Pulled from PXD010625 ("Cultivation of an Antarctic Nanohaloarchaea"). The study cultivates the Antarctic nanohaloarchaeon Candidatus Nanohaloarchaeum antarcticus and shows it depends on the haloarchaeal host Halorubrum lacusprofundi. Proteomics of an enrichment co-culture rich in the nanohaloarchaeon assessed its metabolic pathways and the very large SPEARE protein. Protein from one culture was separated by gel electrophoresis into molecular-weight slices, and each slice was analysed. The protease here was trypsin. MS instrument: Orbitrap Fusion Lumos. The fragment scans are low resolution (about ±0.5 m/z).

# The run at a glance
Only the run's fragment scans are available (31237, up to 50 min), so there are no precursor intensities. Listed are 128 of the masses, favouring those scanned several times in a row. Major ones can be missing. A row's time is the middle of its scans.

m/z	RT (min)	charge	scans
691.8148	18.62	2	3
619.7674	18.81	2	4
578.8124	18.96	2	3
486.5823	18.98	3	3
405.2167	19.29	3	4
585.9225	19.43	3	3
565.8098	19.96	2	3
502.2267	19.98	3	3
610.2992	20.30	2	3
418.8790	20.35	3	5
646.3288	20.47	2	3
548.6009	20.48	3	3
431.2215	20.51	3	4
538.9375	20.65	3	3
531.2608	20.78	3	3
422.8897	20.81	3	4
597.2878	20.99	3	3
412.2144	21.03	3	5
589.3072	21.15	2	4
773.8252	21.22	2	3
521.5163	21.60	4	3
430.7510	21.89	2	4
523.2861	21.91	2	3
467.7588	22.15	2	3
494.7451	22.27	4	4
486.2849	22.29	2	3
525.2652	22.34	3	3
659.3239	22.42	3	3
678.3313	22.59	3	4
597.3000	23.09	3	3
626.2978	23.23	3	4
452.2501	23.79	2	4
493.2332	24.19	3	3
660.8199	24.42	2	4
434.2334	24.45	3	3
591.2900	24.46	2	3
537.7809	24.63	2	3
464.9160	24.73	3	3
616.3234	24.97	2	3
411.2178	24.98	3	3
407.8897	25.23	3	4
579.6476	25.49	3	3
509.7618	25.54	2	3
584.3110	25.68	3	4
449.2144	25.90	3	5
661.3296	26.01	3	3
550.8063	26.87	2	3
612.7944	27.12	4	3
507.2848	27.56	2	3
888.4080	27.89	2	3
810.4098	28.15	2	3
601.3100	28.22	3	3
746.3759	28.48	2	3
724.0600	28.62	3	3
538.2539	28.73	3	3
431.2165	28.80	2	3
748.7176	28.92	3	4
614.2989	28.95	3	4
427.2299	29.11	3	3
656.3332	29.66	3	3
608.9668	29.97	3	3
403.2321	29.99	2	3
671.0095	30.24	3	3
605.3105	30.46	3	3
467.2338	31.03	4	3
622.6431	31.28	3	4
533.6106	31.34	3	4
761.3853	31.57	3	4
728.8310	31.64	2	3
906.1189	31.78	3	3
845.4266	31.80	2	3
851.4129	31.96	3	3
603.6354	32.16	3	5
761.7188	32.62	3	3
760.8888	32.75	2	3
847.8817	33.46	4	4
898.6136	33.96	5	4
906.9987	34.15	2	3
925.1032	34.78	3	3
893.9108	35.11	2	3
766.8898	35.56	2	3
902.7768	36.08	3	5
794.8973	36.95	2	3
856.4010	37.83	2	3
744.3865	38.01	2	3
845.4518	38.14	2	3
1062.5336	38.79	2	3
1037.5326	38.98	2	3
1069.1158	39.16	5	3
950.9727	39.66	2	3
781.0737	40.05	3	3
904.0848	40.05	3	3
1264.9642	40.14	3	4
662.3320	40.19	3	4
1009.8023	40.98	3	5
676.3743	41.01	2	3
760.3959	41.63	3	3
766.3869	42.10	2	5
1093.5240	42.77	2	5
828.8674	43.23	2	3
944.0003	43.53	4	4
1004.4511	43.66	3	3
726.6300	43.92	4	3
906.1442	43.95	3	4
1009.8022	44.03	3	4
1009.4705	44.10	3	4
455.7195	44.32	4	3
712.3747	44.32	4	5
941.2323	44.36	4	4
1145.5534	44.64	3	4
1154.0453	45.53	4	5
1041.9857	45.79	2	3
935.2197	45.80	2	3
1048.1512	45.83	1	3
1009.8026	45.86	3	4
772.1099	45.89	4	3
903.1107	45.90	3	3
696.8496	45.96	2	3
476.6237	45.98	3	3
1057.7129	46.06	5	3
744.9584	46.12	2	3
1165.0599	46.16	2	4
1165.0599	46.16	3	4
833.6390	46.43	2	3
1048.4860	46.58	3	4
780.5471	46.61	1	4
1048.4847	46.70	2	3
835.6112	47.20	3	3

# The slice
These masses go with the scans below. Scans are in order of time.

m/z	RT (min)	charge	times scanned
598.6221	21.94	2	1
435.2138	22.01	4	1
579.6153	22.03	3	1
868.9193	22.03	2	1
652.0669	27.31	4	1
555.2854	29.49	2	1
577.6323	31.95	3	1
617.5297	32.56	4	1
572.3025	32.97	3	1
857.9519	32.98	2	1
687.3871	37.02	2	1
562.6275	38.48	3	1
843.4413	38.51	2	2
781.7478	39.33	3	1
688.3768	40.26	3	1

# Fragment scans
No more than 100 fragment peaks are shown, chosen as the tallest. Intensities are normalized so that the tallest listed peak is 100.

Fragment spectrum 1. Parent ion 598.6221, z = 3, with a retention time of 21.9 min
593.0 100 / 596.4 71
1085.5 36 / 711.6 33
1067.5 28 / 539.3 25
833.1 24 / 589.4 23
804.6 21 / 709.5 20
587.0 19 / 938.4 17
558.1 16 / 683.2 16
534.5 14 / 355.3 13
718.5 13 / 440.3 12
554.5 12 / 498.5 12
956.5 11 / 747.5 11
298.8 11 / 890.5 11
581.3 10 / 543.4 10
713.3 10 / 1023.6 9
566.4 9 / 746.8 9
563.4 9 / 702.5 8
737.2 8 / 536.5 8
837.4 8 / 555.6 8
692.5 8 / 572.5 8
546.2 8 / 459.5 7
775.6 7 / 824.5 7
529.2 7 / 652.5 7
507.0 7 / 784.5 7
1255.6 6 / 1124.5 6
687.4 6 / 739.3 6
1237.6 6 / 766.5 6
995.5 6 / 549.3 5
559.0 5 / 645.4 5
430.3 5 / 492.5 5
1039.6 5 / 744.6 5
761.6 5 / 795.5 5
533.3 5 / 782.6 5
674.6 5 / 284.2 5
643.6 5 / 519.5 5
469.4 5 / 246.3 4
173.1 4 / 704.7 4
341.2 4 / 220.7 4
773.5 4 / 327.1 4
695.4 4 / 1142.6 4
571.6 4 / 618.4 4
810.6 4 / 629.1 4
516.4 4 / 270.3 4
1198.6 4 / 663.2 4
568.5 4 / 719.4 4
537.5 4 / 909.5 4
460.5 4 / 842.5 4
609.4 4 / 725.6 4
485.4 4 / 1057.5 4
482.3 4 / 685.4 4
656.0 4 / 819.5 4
What it could be:
  EGDAPRESNEIGVH(cam)AR, probability 90%
Ions assigned: 246.3 [y2]; 298.8 [y5²⁺]; 355.3 [y6²⁺ or b4-H2O]; 440.3 [y3]; 498.5 [y13³⁺]; 534.5 [b10-H2O²⁺]; 539.3 [y4]; 543.4 [b10²⁺]; 593.0 [precursor-H2O³⁺]; 596.4 [y5]; 692.5 [y6-NH3]; 702.5 [y12-H2O²⁺]; 709.5 [y6]; 711.6 [y12²⁺]; 746.8 [y13²⁺]; 804.6 [y14²⁺]; 810.6 [b15²⁺]; 833.1 [y15²⁺]; 842.5 [b8]; 938.4 [b9-H2O]; 956.5 [b9]; 1039.6 [y9]; 1067.5 [b10-H2O]; 1085.5 [b10]; 1198.6 [b11]; 1237.6 [b12-H2O]; 1255.6 [b12]

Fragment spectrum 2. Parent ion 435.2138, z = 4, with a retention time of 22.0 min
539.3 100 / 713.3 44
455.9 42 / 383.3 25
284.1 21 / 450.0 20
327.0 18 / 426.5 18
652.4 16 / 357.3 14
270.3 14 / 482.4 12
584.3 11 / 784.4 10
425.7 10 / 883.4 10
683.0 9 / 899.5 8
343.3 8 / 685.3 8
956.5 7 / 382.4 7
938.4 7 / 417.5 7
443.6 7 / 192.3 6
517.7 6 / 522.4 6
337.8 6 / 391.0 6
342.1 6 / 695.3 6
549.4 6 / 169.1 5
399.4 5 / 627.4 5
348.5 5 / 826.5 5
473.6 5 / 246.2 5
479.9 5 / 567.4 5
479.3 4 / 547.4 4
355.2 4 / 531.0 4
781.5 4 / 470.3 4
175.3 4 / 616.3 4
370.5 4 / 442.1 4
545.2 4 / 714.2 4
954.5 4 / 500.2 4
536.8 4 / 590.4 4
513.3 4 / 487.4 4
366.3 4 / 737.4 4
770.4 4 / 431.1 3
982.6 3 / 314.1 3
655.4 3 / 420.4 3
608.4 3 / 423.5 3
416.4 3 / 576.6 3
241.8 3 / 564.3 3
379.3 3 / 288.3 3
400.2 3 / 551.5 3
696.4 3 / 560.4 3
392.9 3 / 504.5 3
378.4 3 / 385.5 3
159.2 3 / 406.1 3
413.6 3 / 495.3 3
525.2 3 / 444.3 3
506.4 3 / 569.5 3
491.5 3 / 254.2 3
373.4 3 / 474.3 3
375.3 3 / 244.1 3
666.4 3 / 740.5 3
What it could be:
  EGDAPRESNEIGVHAR isolated at M+1, probability 99%
Ions assigned: 169.1 [b2-H2O]; 175.3 [y1]; 246.2 [y2]; 270.3 [y5²⁺]; 284.1 [b3-H2O]; 327.0 [y6²⁺]; 355.2 [b4-H2O]; 383.3 [y3]; 450.0 [y12-H2O³⁺ or y12-NH3³⁺]; 455.9 [y12³⁺]; 482.4 [y4]; 539.3 [y5]; 608.4 [b6-H2O]; 652.4 [y6]; 683.0 [y12²⁺]; 781.5 [y7]; 956.5 [b9]; 982.6 [y9]

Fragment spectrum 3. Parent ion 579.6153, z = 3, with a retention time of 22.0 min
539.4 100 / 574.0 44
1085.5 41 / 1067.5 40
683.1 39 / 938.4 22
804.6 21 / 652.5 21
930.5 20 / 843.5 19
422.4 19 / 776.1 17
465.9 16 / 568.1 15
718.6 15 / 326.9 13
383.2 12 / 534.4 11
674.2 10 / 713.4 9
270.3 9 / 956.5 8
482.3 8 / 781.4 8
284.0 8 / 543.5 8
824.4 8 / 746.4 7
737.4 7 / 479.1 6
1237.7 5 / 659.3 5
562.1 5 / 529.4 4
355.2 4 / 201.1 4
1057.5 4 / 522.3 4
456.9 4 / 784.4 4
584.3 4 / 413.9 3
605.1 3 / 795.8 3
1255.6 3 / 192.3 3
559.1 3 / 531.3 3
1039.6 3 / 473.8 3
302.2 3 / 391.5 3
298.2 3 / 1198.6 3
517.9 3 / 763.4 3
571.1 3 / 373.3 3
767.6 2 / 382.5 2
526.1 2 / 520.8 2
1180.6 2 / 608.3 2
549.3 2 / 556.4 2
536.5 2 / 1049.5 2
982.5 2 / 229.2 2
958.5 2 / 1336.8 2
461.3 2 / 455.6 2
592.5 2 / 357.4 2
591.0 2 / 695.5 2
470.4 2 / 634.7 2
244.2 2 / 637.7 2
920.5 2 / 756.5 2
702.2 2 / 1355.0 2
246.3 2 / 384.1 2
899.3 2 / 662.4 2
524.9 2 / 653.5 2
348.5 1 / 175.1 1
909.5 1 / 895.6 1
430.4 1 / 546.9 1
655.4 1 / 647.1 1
Compared with scan 1, the neutral mass is about 57.02 Da lighter. The peaks in common include that scan's b9, b10, b10²⁺, b11 and b12. Shifted by that mass, divided by the ion's charge: that scan's y3 to 383.2, y4 to 482.3, y5 to 539.4, y5²⁺ to 270.3, y6 to 652.5.
What it could be:
  EGDAPRESNEIGVHAR, probability 99%
Ions assigned: 192.3 [y3²⁺]; 229.2 [y2-NH3]; 270.3 [y5²⁺]; 284.0 [b3-H2O]; 302.2 [b3]; 326.9 [y6²⁺]; 355.2 [b4-H2O]; 373.3 [b4]; 383.2 [y3]; 384.1 [y3 13C]; 482.3 [y4]; 522.3 [y5-NH3]; 534.4 [b10-H2O²⁺]; 539.4 [y5]; 543.5 [b10²⁺]; 556.4 [y10²⁺]; 574.0 [precursor-H2O³⁺]; 608.3 [b6-H2O]; 652.5 [y6]; 653.5 [y6 13C]; 674.2 [y12-H2O²⁺ or y12-NH3²⁺]; 683.1 [y12²⁺]; 718.6 [y13²⁺]; 746.4 [b14²⁺]; 763.4 [y7-H2O]; 776.1 [y14²⁺]; 781.4 [y7]; 804.6 [y15²⁺]; 824.4 [b8-H2O]; 938.4 [b9-H2O]; 956.5 [b9]; 982.5 [y9]; 1067.5 [b10-H2O]; 1085.5 [b10]; 1198.6 [b11]; 1255.6 [b12]

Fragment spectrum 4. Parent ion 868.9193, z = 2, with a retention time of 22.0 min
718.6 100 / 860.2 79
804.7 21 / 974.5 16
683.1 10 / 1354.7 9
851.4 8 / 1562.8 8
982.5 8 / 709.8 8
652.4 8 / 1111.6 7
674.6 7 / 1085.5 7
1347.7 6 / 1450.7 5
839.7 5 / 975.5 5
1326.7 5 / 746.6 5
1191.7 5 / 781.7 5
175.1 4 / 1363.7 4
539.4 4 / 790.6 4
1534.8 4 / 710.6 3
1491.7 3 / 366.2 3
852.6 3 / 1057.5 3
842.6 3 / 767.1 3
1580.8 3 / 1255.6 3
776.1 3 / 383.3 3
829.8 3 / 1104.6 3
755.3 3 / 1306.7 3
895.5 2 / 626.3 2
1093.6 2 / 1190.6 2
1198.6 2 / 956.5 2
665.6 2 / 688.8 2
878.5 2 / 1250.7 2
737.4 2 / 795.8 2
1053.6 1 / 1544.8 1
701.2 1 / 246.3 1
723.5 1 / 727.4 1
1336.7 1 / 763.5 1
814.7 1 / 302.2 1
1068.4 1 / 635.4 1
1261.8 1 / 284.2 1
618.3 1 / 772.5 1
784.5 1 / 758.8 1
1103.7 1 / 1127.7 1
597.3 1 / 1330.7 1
Same neutral mass as scan 3, at another charge and at about the same time. Recurring here: that scan's y3, y5, y6, y9, y12²⁺, y13²⁺, y14²⁺ and y15²⁺.
What it could be:
  EGDAPRESNEIGVHAR, probability 99%
Ions assigned: 175.1 [y1]; 302.2 [b3]; 366.2 [y3-NH3]; 383.3 [y3]; 539.4 [y5]; 626.3 [b6]; 652.4 [y6]; 683.1 [y12²⁺]; 718.6 [y13²⁺]; 737.4 [b7-H2O]; 755.3 [b7]; 776.1 [y14²⁺]; 804.7 [y15²⁺]; 860.2 [precursor-H2O²⁺]; 895.5 [y8]; 982.5 [y9]; 1057.5 [a10]; 1085.5 [b10]; 1093.6 [y10-H2O]; 1111.6 [y10]; 1255.6 [b12]; 1326.7 [a13]; 1336.7 [b13-H2O]; 1347.7 [y12-NH3]; 1354.7 [b13]; 1491.7 [b14]; 1534.8 [a15]; 1562.8 [b15]

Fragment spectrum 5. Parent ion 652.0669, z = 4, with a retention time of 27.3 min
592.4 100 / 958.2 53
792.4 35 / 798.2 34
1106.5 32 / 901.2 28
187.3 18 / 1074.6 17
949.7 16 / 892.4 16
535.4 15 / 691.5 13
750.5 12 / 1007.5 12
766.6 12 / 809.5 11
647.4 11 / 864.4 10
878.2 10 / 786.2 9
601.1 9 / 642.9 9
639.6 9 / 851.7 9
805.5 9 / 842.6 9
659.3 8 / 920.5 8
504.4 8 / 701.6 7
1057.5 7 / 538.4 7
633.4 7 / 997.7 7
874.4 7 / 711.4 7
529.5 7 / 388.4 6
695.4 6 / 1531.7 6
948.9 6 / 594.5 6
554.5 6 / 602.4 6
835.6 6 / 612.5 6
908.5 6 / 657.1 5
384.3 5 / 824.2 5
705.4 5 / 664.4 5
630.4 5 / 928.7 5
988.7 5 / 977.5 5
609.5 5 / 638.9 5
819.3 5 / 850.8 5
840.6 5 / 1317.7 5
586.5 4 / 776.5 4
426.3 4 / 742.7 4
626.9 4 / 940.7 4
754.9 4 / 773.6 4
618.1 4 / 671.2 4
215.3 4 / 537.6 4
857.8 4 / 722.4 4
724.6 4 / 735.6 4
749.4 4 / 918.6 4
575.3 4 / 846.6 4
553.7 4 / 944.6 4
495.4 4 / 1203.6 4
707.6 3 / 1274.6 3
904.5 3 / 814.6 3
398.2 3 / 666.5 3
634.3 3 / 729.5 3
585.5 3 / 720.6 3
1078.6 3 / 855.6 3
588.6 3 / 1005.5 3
What it could be:
  TIEMHHEEVPKAEPGDNVGFNVR, probability 99%
Ions assigned: 187.3 [a2]; 215.3 [b2]; 388.4 [y3]; 535.4 [y4]; 575.3 [y5-NH3]; 592.4 [y5]; 601.1 [b16³⁺]; 691.5 [y6]; 749.4 [b6]; 750.5 [y14²⁺]; 766.6 [b13²⁺]; 805.5 [y7]; 864.4 [y16²⁺]; 892.4 [b16-H2O²⁺ or b16-NH3²⁺]; 901.2 [b16²⁺]; 920.5 [y8]; 958.2 [b17²⁺]; 977.5 [y9]; 997.7 [y18²⁺]; 1007.5 [b8]; 1074.6 [y10]; 1078.6 [a9]; 1106.5 [b9]; 1274.6 [y12]; 1531.7 [b13]

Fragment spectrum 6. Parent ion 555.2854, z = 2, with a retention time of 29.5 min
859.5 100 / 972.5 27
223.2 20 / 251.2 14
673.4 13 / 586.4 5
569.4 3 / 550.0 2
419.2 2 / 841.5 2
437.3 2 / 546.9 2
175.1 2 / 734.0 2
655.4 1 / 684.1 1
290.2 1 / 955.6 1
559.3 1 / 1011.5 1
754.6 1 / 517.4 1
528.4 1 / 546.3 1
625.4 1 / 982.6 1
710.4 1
What it could be:
  HIWSPQWR, probability 99%
Ions assigned: 175.1 [y1]; 223.2 [a2]; 251.2 [b2]; 419.2 [b3-H2O]; 437.3 [b3]; 569.4 [y4-NH3]; 586.4 [y4]; 673.4 [y5]; 841.5 [y6-H2O]; 859.5 [y6]; 972.5 [y7]

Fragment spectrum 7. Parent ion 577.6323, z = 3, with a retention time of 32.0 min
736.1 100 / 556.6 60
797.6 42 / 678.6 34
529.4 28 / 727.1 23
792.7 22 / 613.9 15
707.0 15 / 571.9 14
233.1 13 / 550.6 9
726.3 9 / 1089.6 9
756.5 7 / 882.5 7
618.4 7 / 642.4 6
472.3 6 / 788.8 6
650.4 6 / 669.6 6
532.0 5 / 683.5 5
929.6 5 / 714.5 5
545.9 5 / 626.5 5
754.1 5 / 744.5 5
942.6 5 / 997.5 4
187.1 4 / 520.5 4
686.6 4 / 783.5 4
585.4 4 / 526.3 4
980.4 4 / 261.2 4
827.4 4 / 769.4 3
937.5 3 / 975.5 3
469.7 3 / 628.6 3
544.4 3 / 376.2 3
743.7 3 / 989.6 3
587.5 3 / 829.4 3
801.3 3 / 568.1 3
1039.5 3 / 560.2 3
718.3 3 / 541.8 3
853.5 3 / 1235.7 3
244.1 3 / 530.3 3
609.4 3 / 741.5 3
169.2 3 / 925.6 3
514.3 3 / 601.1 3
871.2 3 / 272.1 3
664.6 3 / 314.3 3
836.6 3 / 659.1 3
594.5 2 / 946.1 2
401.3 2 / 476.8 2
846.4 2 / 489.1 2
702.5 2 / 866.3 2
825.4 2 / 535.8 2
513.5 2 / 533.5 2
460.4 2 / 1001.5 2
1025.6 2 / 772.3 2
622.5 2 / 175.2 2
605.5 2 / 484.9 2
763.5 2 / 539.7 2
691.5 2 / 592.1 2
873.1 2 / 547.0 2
What it could be:
  M(ox)LDEGRAGENIGALLR, probability 99%
Ions assigned: 233.1 [a2]; 261.2 [b2]; 376.2 [b3]; 401.3 [y3]; 472.3 [y4]; 529.4 [y5]; 530.3 [y5 13C]; 571.9 [precursor-H2O³⁺]; 585.4 [y11²⁺]; 613.9 [y12²⁺]; 642.4 [y6]; 678.6 [y13²⁺]; 718.3 [b6]; 727.1 [y14-H2O²⁺]; 736.1 [y14²⁺]; 756.5 [y7]; 772.3 [b7-NH3]; 792.7 [y15²⁺]; 846.4 [b8]; 942.6 [y9]; 975.5 [b9]; 1089.6 [b10]

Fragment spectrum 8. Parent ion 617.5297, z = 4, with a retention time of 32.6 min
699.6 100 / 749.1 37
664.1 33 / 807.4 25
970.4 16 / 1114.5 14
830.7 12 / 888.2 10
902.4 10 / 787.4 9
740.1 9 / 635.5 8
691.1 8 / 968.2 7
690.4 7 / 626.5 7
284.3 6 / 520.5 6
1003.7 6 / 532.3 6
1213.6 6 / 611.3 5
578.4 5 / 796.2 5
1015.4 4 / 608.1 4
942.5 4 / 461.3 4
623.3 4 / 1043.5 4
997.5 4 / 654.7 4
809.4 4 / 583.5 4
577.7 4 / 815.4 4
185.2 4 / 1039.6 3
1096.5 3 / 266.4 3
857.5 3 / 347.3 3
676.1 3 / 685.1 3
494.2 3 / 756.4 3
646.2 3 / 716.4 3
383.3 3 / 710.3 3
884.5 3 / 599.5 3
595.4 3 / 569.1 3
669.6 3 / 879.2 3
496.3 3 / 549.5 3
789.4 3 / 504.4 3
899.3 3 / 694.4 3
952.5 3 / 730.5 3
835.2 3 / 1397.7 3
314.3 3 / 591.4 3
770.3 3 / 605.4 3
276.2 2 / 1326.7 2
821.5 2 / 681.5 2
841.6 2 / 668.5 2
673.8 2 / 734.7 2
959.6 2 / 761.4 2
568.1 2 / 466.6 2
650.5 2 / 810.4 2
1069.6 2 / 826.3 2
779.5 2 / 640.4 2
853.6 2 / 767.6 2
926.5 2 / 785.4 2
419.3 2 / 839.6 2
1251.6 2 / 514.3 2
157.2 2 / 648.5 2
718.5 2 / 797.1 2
What it could be: unassigned

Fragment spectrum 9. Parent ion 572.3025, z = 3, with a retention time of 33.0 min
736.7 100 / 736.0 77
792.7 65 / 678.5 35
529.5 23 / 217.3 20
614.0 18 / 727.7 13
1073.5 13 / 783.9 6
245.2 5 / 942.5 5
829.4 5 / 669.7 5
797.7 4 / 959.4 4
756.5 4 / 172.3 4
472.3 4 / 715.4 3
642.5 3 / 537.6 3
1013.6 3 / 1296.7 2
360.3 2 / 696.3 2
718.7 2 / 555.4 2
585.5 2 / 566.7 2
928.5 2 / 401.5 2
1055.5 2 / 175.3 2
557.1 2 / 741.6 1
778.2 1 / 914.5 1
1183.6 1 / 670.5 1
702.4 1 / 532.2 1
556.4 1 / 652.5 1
Compared with scan 7, this peptide measures about 15.99 Da lighter. The peaks in common include scan 7's y5, y6, y7, y13²⁺, y14²⁺ and y15²⁺. Moved by the same mass: that scan's b2 to 245.2, b3 to 360.3, b9 to 959.4, b10 to 1073.5.
What it could be:
  MLDEGRAGENIGALLR, probability 99%
Ions assigned: 217.3 [a2]; 245.2 [b2]; 360.3 [b3]; 529.5 [y5]; 537.6 [b10²⁺]; 614.0 [y12²⁺ or b12-NH3²⁺]; 642.5 [y6]; 678.5 [y13²⁺]; 727.7 [y14-NH3²⁺]; 736.0 [y14²⁺]; 756.5 [y7]; 792.7 [y15²⁺]; 959.4 [b9]; 1013.6 [y10]; 1073.5 [b10]; 1296.7 [b13-H2O]

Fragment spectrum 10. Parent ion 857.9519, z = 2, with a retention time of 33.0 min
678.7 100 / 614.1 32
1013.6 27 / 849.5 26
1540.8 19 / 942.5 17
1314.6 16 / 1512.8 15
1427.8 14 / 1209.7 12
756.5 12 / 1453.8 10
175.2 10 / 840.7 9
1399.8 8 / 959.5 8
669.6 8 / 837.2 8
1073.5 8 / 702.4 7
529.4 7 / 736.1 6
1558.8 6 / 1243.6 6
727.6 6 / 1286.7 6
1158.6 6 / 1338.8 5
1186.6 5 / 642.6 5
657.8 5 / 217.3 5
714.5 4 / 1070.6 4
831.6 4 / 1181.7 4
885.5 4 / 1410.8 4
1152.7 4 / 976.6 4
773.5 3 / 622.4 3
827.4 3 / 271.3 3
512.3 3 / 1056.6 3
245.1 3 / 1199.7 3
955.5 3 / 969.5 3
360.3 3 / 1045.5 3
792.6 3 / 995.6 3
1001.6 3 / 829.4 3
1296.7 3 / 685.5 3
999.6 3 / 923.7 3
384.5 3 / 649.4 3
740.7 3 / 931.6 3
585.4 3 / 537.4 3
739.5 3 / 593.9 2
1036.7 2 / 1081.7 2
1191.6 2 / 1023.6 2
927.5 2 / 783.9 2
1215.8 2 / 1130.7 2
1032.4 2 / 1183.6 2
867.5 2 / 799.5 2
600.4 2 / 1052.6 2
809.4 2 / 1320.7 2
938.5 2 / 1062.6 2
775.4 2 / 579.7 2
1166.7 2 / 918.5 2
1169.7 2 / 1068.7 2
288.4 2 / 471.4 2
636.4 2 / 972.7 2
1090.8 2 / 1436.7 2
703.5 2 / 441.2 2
The same neutral mass as scan 9, at another charge and at about the same time. Recurring here: scan 9's b3, b9, b10, y5, y6, y7, y10 and y13²⁺.
What it could be:
  MLDEGRAGENIGALLR, probability 99%
Ions assigned: 175.2 [y1]; 217.3 [a2]; 245.1 [b2]; 271.3 [y2-NH3]; 360.3 [b3]; 529.4 [y5]; 614.1 [y12²⁺]; 642.6 [y6]; 678.7 [y13²⁺]; 702.4 [b6]; 703.5 [b6 13C]; 739.5 [y7-NH3]; 756.5 [y7]; 773.5 [b7]; 867.5 [y8-H2O]; 885.5 [y8]; 942.5 [y9]; 959.5 [b9]; 995.6 [y10-H2O]; 1013.6 [y10]; 1045.5 [a10]; 1073.5 [b10]; 1152.7 [y11-NH3]; 1158.6 [a11]; 1186.6 [b11]; 1209.7 [y12-NH3]; 1243.6 [b12]; 1286.7 [a13]; 1296.7 [b13-H2O]; 1314.6 [b13]; 1338.8 [y13-NH3]; 1410.8 [b14-NH3]; 1427.8 [b14]; 1453.8 [y14-NH3]; 1512.8 [a15]; 1540.8 [b15]

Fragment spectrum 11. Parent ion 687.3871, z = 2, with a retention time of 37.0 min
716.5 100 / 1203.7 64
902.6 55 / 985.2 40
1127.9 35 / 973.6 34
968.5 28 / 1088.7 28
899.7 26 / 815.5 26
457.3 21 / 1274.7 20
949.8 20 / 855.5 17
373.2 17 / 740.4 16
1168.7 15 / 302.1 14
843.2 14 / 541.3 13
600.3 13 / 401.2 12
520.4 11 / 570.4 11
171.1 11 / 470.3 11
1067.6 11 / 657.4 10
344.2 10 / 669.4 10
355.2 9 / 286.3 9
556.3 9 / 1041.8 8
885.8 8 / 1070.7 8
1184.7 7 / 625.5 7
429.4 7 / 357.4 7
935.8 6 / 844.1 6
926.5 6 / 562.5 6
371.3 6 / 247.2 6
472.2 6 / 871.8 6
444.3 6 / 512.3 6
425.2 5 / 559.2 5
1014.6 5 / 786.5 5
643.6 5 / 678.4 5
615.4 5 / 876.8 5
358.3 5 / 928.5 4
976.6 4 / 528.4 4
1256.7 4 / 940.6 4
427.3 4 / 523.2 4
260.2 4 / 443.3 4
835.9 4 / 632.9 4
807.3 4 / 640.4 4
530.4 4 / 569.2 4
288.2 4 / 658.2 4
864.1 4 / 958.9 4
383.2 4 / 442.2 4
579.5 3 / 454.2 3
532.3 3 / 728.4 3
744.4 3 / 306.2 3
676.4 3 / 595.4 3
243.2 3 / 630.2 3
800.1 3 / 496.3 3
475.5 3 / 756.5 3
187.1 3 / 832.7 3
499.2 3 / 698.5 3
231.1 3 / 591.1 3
What it could be:
  VADDASVPVFLIK, probability 99%
Ions assigned: 171.1 [b2]; 243.2 [y2-NH3]; 260.2 [y2]; 286.3 [b3]; 373.2 [y3 or a4]; 383.2 [b4-H2O]; 401.2 [b4]; 444.3 [a5]; 454.2 [b5-H2O]; 472.2 [b5]; 520.4 [y4]; 541.3 [b6-H2O]; 559.2 [b6]; 640.4 [b7-H2O]; 678.4 [precursor-H2O²⁺]; 698.5 [y6-H2O]; 716.5 [y6]; 815.5 [y7]; 902.6 [y8]; 973.6 [y9]; 1070.7 [y10-H2O]; 1088.7 [y10]; 1203.7 [y11]; 1256.7 [y12-H2O]; 1274.7 [y12]

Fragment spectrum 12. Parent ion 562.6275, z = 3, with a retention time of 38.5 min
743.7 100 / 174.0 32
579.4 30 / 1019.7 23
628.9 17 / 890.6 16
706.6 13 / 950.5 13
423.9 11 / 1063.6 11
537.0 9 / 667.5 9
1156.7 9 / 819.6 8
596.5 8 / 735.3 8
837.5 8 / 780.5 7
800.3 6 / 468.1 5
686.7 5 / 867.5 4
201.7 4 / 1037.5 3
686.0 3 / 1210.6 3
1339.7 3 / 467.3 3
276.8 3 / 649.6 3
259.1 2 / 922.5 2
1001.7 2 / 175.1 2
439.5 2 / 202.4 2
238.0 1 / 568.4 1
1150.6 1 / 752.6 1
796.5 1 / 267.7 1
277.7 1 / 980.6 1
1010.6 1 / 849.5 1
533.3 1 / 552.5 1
What it could be:
  SIDDVHEALGIIFEK, probability 99%
Ions assigned: 649.6 [y5]; 667.5 [b6]; 686.0 [y12²⁺]; 743.7 [y13²⁺]; 796.5 [b7]; 800.3 [y14²⁺]; 819.6 [y7]; 867.5 [b8]; 890.6 [y8]; 980.6 [b9]; 1019.7 [y9]; 1037.5 [b10]; 1150.6 [b11]; 1156.7 [y10]

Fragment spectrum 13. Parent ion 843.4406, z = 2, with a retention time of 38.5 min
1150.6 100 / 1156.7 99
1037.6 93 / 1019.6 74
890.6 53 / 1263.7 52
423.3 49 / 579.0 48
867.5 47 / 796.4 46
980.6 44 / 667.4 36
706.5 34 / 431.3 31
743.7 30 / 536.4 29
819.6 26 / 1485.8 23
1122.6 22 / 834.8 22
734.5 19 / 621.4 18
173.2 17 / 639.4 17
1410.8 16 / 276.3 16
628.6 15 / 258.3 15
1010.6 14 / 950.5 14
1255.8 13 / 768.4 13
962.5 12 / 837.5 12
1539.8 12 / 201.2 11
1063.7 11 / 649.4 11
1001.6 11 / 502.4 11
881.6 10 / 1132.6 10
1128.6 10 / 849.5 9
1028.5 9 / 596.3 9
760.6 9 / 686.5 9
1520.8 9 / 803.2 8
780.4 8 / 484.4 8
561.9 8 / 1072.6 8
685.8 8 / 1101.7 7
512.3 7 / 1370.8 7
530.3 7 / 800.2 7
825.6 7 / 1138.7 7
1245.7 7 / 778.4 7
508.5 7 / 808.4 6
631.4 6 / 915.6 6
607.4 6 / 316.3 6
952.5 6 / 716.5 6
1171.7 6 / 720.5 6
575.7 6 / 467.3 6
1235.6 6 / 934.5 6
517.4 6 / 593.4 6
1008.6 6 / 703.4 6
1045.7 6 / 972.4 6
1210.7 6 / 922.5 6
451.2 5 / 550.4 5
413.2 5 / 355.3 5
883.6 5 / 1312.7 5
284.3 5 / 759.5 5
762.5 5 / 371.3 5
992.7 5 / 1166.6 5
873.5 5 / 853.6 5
The same neutral mass as scan 12, at another charge and at about the same time. Recurring here: scan 12's b11, y7, y8, y9, y10, y12²⁺, y13²⁺ and y14²⁺.
What it could be:
  SIDDVHEALGIIFEK, probability 99%
Ions assigned: 173.2 [a2]; 201.2 [b2]; 258.3 [y2-H2O]; 276.3 [y2]; 316.3 [b3]; 413.2 [b4-H2O]; 423.3 [y3]; 431.3 [b4]; 502.4 [a5]; 512.3 [b5-H2O]; 530.3 [b5]; 536.4 [y4]; 579.0 [y10²⁺]; 628.6 [y11²⁺]; 631.4 [y5-H2O]; 639.4 [a6]; 649.4 [y5 or b6-H2O]; 667.4 [b6]; 685.8 [y12²⁺]; 706.5 [y6]; 734.5 [y13-H2O²⁺]; 743.7 [y13²⁺]; 768.4 [a7]; 778.4 [b7-H2O]; 796.4 [b7]; 800.2 [y14²⁺]; 819.6 [y7]; 834.8 [precursor-H2O²⁺]; 849.5 [b8-H2O]; 867.5 [b8]; 873.5 [y8-NH3]; 890.6 [y8]; 962.5 [b9-H2O]; 980.6 [b9]; 1001.6 [y9-H2O]; 1019.6 [y9]; 1037.6 [b10]; 1122.6 [a11]; 1132.6 [b11-H2O]; 1138.7 [y10-H2O]; 1150.6 [b11]; 1156.7 [y10]; 1245.7 [b12-H2O]; 1255.8 [y11]; 1263.7 [b12]; 1370.8 [y12]; 1410.8 [b13]; 1485.8 [y13]; 1539.8 [b14]

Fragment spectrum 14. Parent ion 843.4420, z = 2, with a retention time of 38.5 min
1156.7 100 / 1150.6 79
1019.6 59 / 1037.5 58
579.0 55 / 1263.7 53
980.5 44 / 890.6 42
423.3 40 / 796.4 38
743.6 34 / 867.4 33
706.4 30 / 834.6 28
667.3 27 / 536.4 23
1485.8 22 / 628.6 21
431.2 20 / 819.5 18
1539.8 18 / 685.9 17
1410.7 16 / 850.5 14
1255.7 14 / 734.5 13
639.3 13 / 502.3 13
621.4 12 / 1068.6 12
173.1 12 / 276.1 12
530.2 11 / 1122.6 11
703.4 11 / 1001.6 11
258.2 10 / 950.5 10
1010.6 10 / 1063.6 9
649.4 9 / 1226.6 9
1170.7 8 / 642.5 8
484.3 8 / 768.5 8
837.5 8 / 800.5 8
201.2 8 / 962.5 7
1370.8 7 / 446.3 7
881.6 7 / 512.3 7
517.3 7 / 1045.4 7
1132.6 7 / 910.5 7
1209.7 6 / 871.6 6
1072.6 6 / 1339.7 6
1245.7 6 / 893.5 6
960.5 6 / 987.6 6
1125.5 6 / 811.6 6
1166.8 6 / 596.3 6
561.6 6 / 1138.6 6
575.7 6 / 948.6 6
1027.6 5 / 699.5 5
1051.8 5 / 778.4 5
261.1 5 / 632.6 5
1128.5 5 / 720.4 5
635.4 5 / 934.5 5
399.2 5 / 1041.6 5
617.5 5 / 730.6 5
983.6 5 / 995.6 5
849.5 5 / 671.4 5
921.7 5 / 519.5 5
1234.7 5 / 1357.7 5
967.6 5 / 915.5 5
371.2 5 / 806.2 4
The same precursor as scan 13 and at about the same time. Shared peaks include scan 13's y10, y10²⁺, y11, y11²⁺, y12, y12²⁺, y13 and y13²⁺.
What it could be:
  SIDDVHEALGIIFEK, probability 99%
Ions assigned: 173.1 [a2]; 201.2 [b2]; 258.2 [y2-H2O]; 276.1 [y2]; 423.3 [y3]; 431.2 [b4]; 502.3 [a5]; 512.3 [b5-H2O]; 530.2 [b5]; 536.4 [y4]; 579.0 [y10²⁺]; 628.6 [y11²⁺]; 639.3 [a6]; 649.4 [y5]; 667.3 [b6]; 685.9 [y12²⁺]; 706.4 [y6]; 734.5 [y13-H2O²⁺]; 743.6 [y13²⁺]; 778.4 [b7-H2O]; 796.4 [b7]; 819.5 [y7]; 834.6 [precursor-H2O²⁺]; 849.5 [b8-H2O]; 867.4 [b8]; 890.6 [y8]; 962.5 [b9-H2O]; 980.5 [b9]; 1001.6 [y9-H2O]; 1019.6 [y9]; 1037.5 [b10]; 1122.6 [a11]; 1132.6 [b11-H2O]; 1138.6 [y10-H2O]; 1150.6 [b11]; 1156.7 [y10]; 1245.7 [b12-H2O]; 1255.7 [y11]; 1263.7 [b12]; 1370.8 [y12]; 1410.7 [b13]; 1485.8 [y13]; 1539.8 [b14]

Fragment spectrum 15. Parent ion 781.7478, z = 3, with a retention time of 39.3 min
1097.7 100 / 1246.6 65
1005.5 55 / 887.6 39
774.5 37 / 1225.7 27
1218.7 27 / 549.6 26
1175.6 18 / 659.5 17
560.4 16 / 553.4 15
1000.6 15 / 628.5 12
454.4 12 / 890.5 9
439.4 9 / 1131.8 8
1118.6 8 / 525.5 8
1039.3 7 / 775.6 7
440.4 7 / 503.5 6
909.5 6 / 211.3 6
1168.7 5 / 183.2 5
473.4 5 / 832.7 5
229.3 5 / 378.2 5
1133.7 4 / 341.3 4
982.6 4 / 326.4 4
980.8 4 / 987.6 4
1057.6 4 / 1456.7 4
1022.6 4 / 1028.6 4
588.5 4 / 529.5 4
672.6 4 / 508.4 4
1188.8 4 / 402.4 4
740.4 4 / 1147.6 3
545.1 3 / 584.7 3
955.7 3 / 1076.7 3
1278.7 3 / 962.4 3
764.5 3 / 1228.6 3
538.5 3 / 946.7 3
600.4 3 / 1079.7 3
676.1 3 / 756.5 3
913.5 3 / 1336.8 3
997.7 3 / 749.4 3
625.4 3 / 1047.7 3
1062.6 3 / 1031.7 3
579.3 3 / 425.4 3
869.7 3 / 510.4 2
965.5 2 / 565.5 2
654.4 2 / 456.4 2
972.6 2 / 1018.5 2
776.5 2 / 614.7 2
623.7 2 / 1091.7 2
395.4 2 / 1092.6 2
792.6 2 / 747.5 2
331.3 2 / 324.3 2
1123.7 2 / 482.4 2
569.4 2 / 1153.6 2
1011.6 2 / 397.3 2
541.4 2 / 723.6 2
What it could be:
  AREATVFDDIGAPLLDVSAAGVR, probability 99%
Ions assigned: 331.3 [y3]; 402.4 [y4]; 456.4 [y5-NH3]; 473.4 [y5]; 529.5 [b5]; 549.6 [y11²⁺]; 560.4 [y6]; 588.5 [b11²⁺]; 628.5 [b6]; 659.5 [y7]; 756.5 [y8-H2O]; 774.5 [y8]; 887.6 [y9]; 890.5 [b8]; 987.6 [b9-H2O]; 1000.6 [y10]; 1005.5 [b9]; 1097.7 [y11]; 1118.6 [b10]; 1168.7 [y12]; 1175.6 [b11]; 1218.7 [a12]; 1225.7 [y13]; 1246.6 [b12]; 1456.7 [b14]

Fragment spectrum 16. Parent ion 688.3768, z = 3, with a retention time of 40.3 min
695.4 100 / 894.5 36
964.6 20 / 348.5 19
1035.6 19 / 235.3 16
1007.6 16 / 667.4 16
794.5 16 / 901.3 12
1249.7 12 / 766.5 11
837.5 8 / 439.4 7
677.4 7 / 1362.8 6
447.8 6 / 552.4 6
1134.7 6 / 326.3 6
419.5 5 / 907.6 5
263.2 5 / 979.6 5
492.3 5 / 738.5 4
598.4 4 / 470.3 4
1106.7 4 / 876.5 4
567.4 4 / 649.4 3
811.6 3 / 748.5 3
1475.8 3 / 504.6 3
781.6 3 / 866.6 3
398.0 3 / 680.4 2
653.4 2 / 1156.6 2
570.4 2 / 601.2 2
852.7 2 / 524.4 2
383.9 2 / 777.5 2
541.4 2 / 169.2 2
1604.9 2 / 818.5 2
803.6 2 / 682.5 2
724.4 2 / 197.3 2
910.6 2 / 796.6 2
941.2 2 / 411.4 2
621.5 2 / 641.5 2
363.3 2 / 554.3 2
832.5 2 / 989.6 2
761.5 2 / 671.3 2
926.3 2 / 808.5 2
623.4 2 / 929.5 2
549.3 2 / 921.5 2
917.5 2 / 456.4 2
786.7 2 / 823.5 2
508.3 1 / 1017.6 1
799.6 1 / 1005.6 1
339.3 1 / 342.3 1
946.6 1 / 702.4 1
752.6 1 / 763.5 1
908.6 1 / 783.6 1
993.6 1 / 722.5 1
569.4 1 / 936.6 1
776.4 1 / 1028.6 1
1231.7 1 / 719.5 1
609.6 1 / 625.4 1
What it could be:
  YVPVELLDVAGLVPGAHEGK, probability 99%
Ions assigned: 235.3 [a2]; 263.2 [b2]; 348.5 [y7²⁺]; 470.3 [y4]; 541.4 [y5]; 598.4 [y6]; 677.4 [y7-H2O]; 695.4 [y7]; 738.5 [y15²⁺]; 777.5 [y8-NH3]; 794.5 [y8]; 852.7 [y17²⁺]; 901.3 [y18²⁺]; 907.6 [y9]; 908.6 [y9 13C]; 964.6 [y10]; 1035.6 [y11]; 1134.7 [y12]; 1156.6 [b11]; 1249.7 [y13]; 1362.8 [y14]; 1475.8 [y15]; 1604.9 [y16]

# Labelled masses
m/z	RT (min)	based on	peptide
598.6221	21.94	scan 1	EGDAPRESNEIGVH(cam)AR
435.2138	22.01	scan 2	EGDAPRESNEIGVHAR isolated at M+1
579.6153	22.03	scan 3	EGDAPRESNEIGVHAR
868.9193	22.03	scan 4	EGDAPRESNEIGVHAR
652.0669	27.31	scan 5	TIEMHHEEVPKAEPGDNVGFNVR
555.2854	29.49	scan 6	HIWSPQWR
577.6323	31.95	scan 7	M(ox)LDEGRAGENIGALLR
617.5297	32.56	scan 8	unknown
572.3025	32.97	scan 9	MLDEGRAGENIGALLR
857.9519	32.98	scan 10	MLDEGRAGENIGALLR
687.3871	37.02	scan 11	VADDASVPVFLIK
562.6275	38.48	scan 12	SIDDVHEALGIIFEK
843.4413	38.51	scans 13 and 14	SIDDVHEALGIIFEK
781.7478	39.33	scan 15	AREATVFDDIGAPLLDVSAAGVR
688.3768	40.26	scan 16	YVPVELLDVAGLVPGAHEGK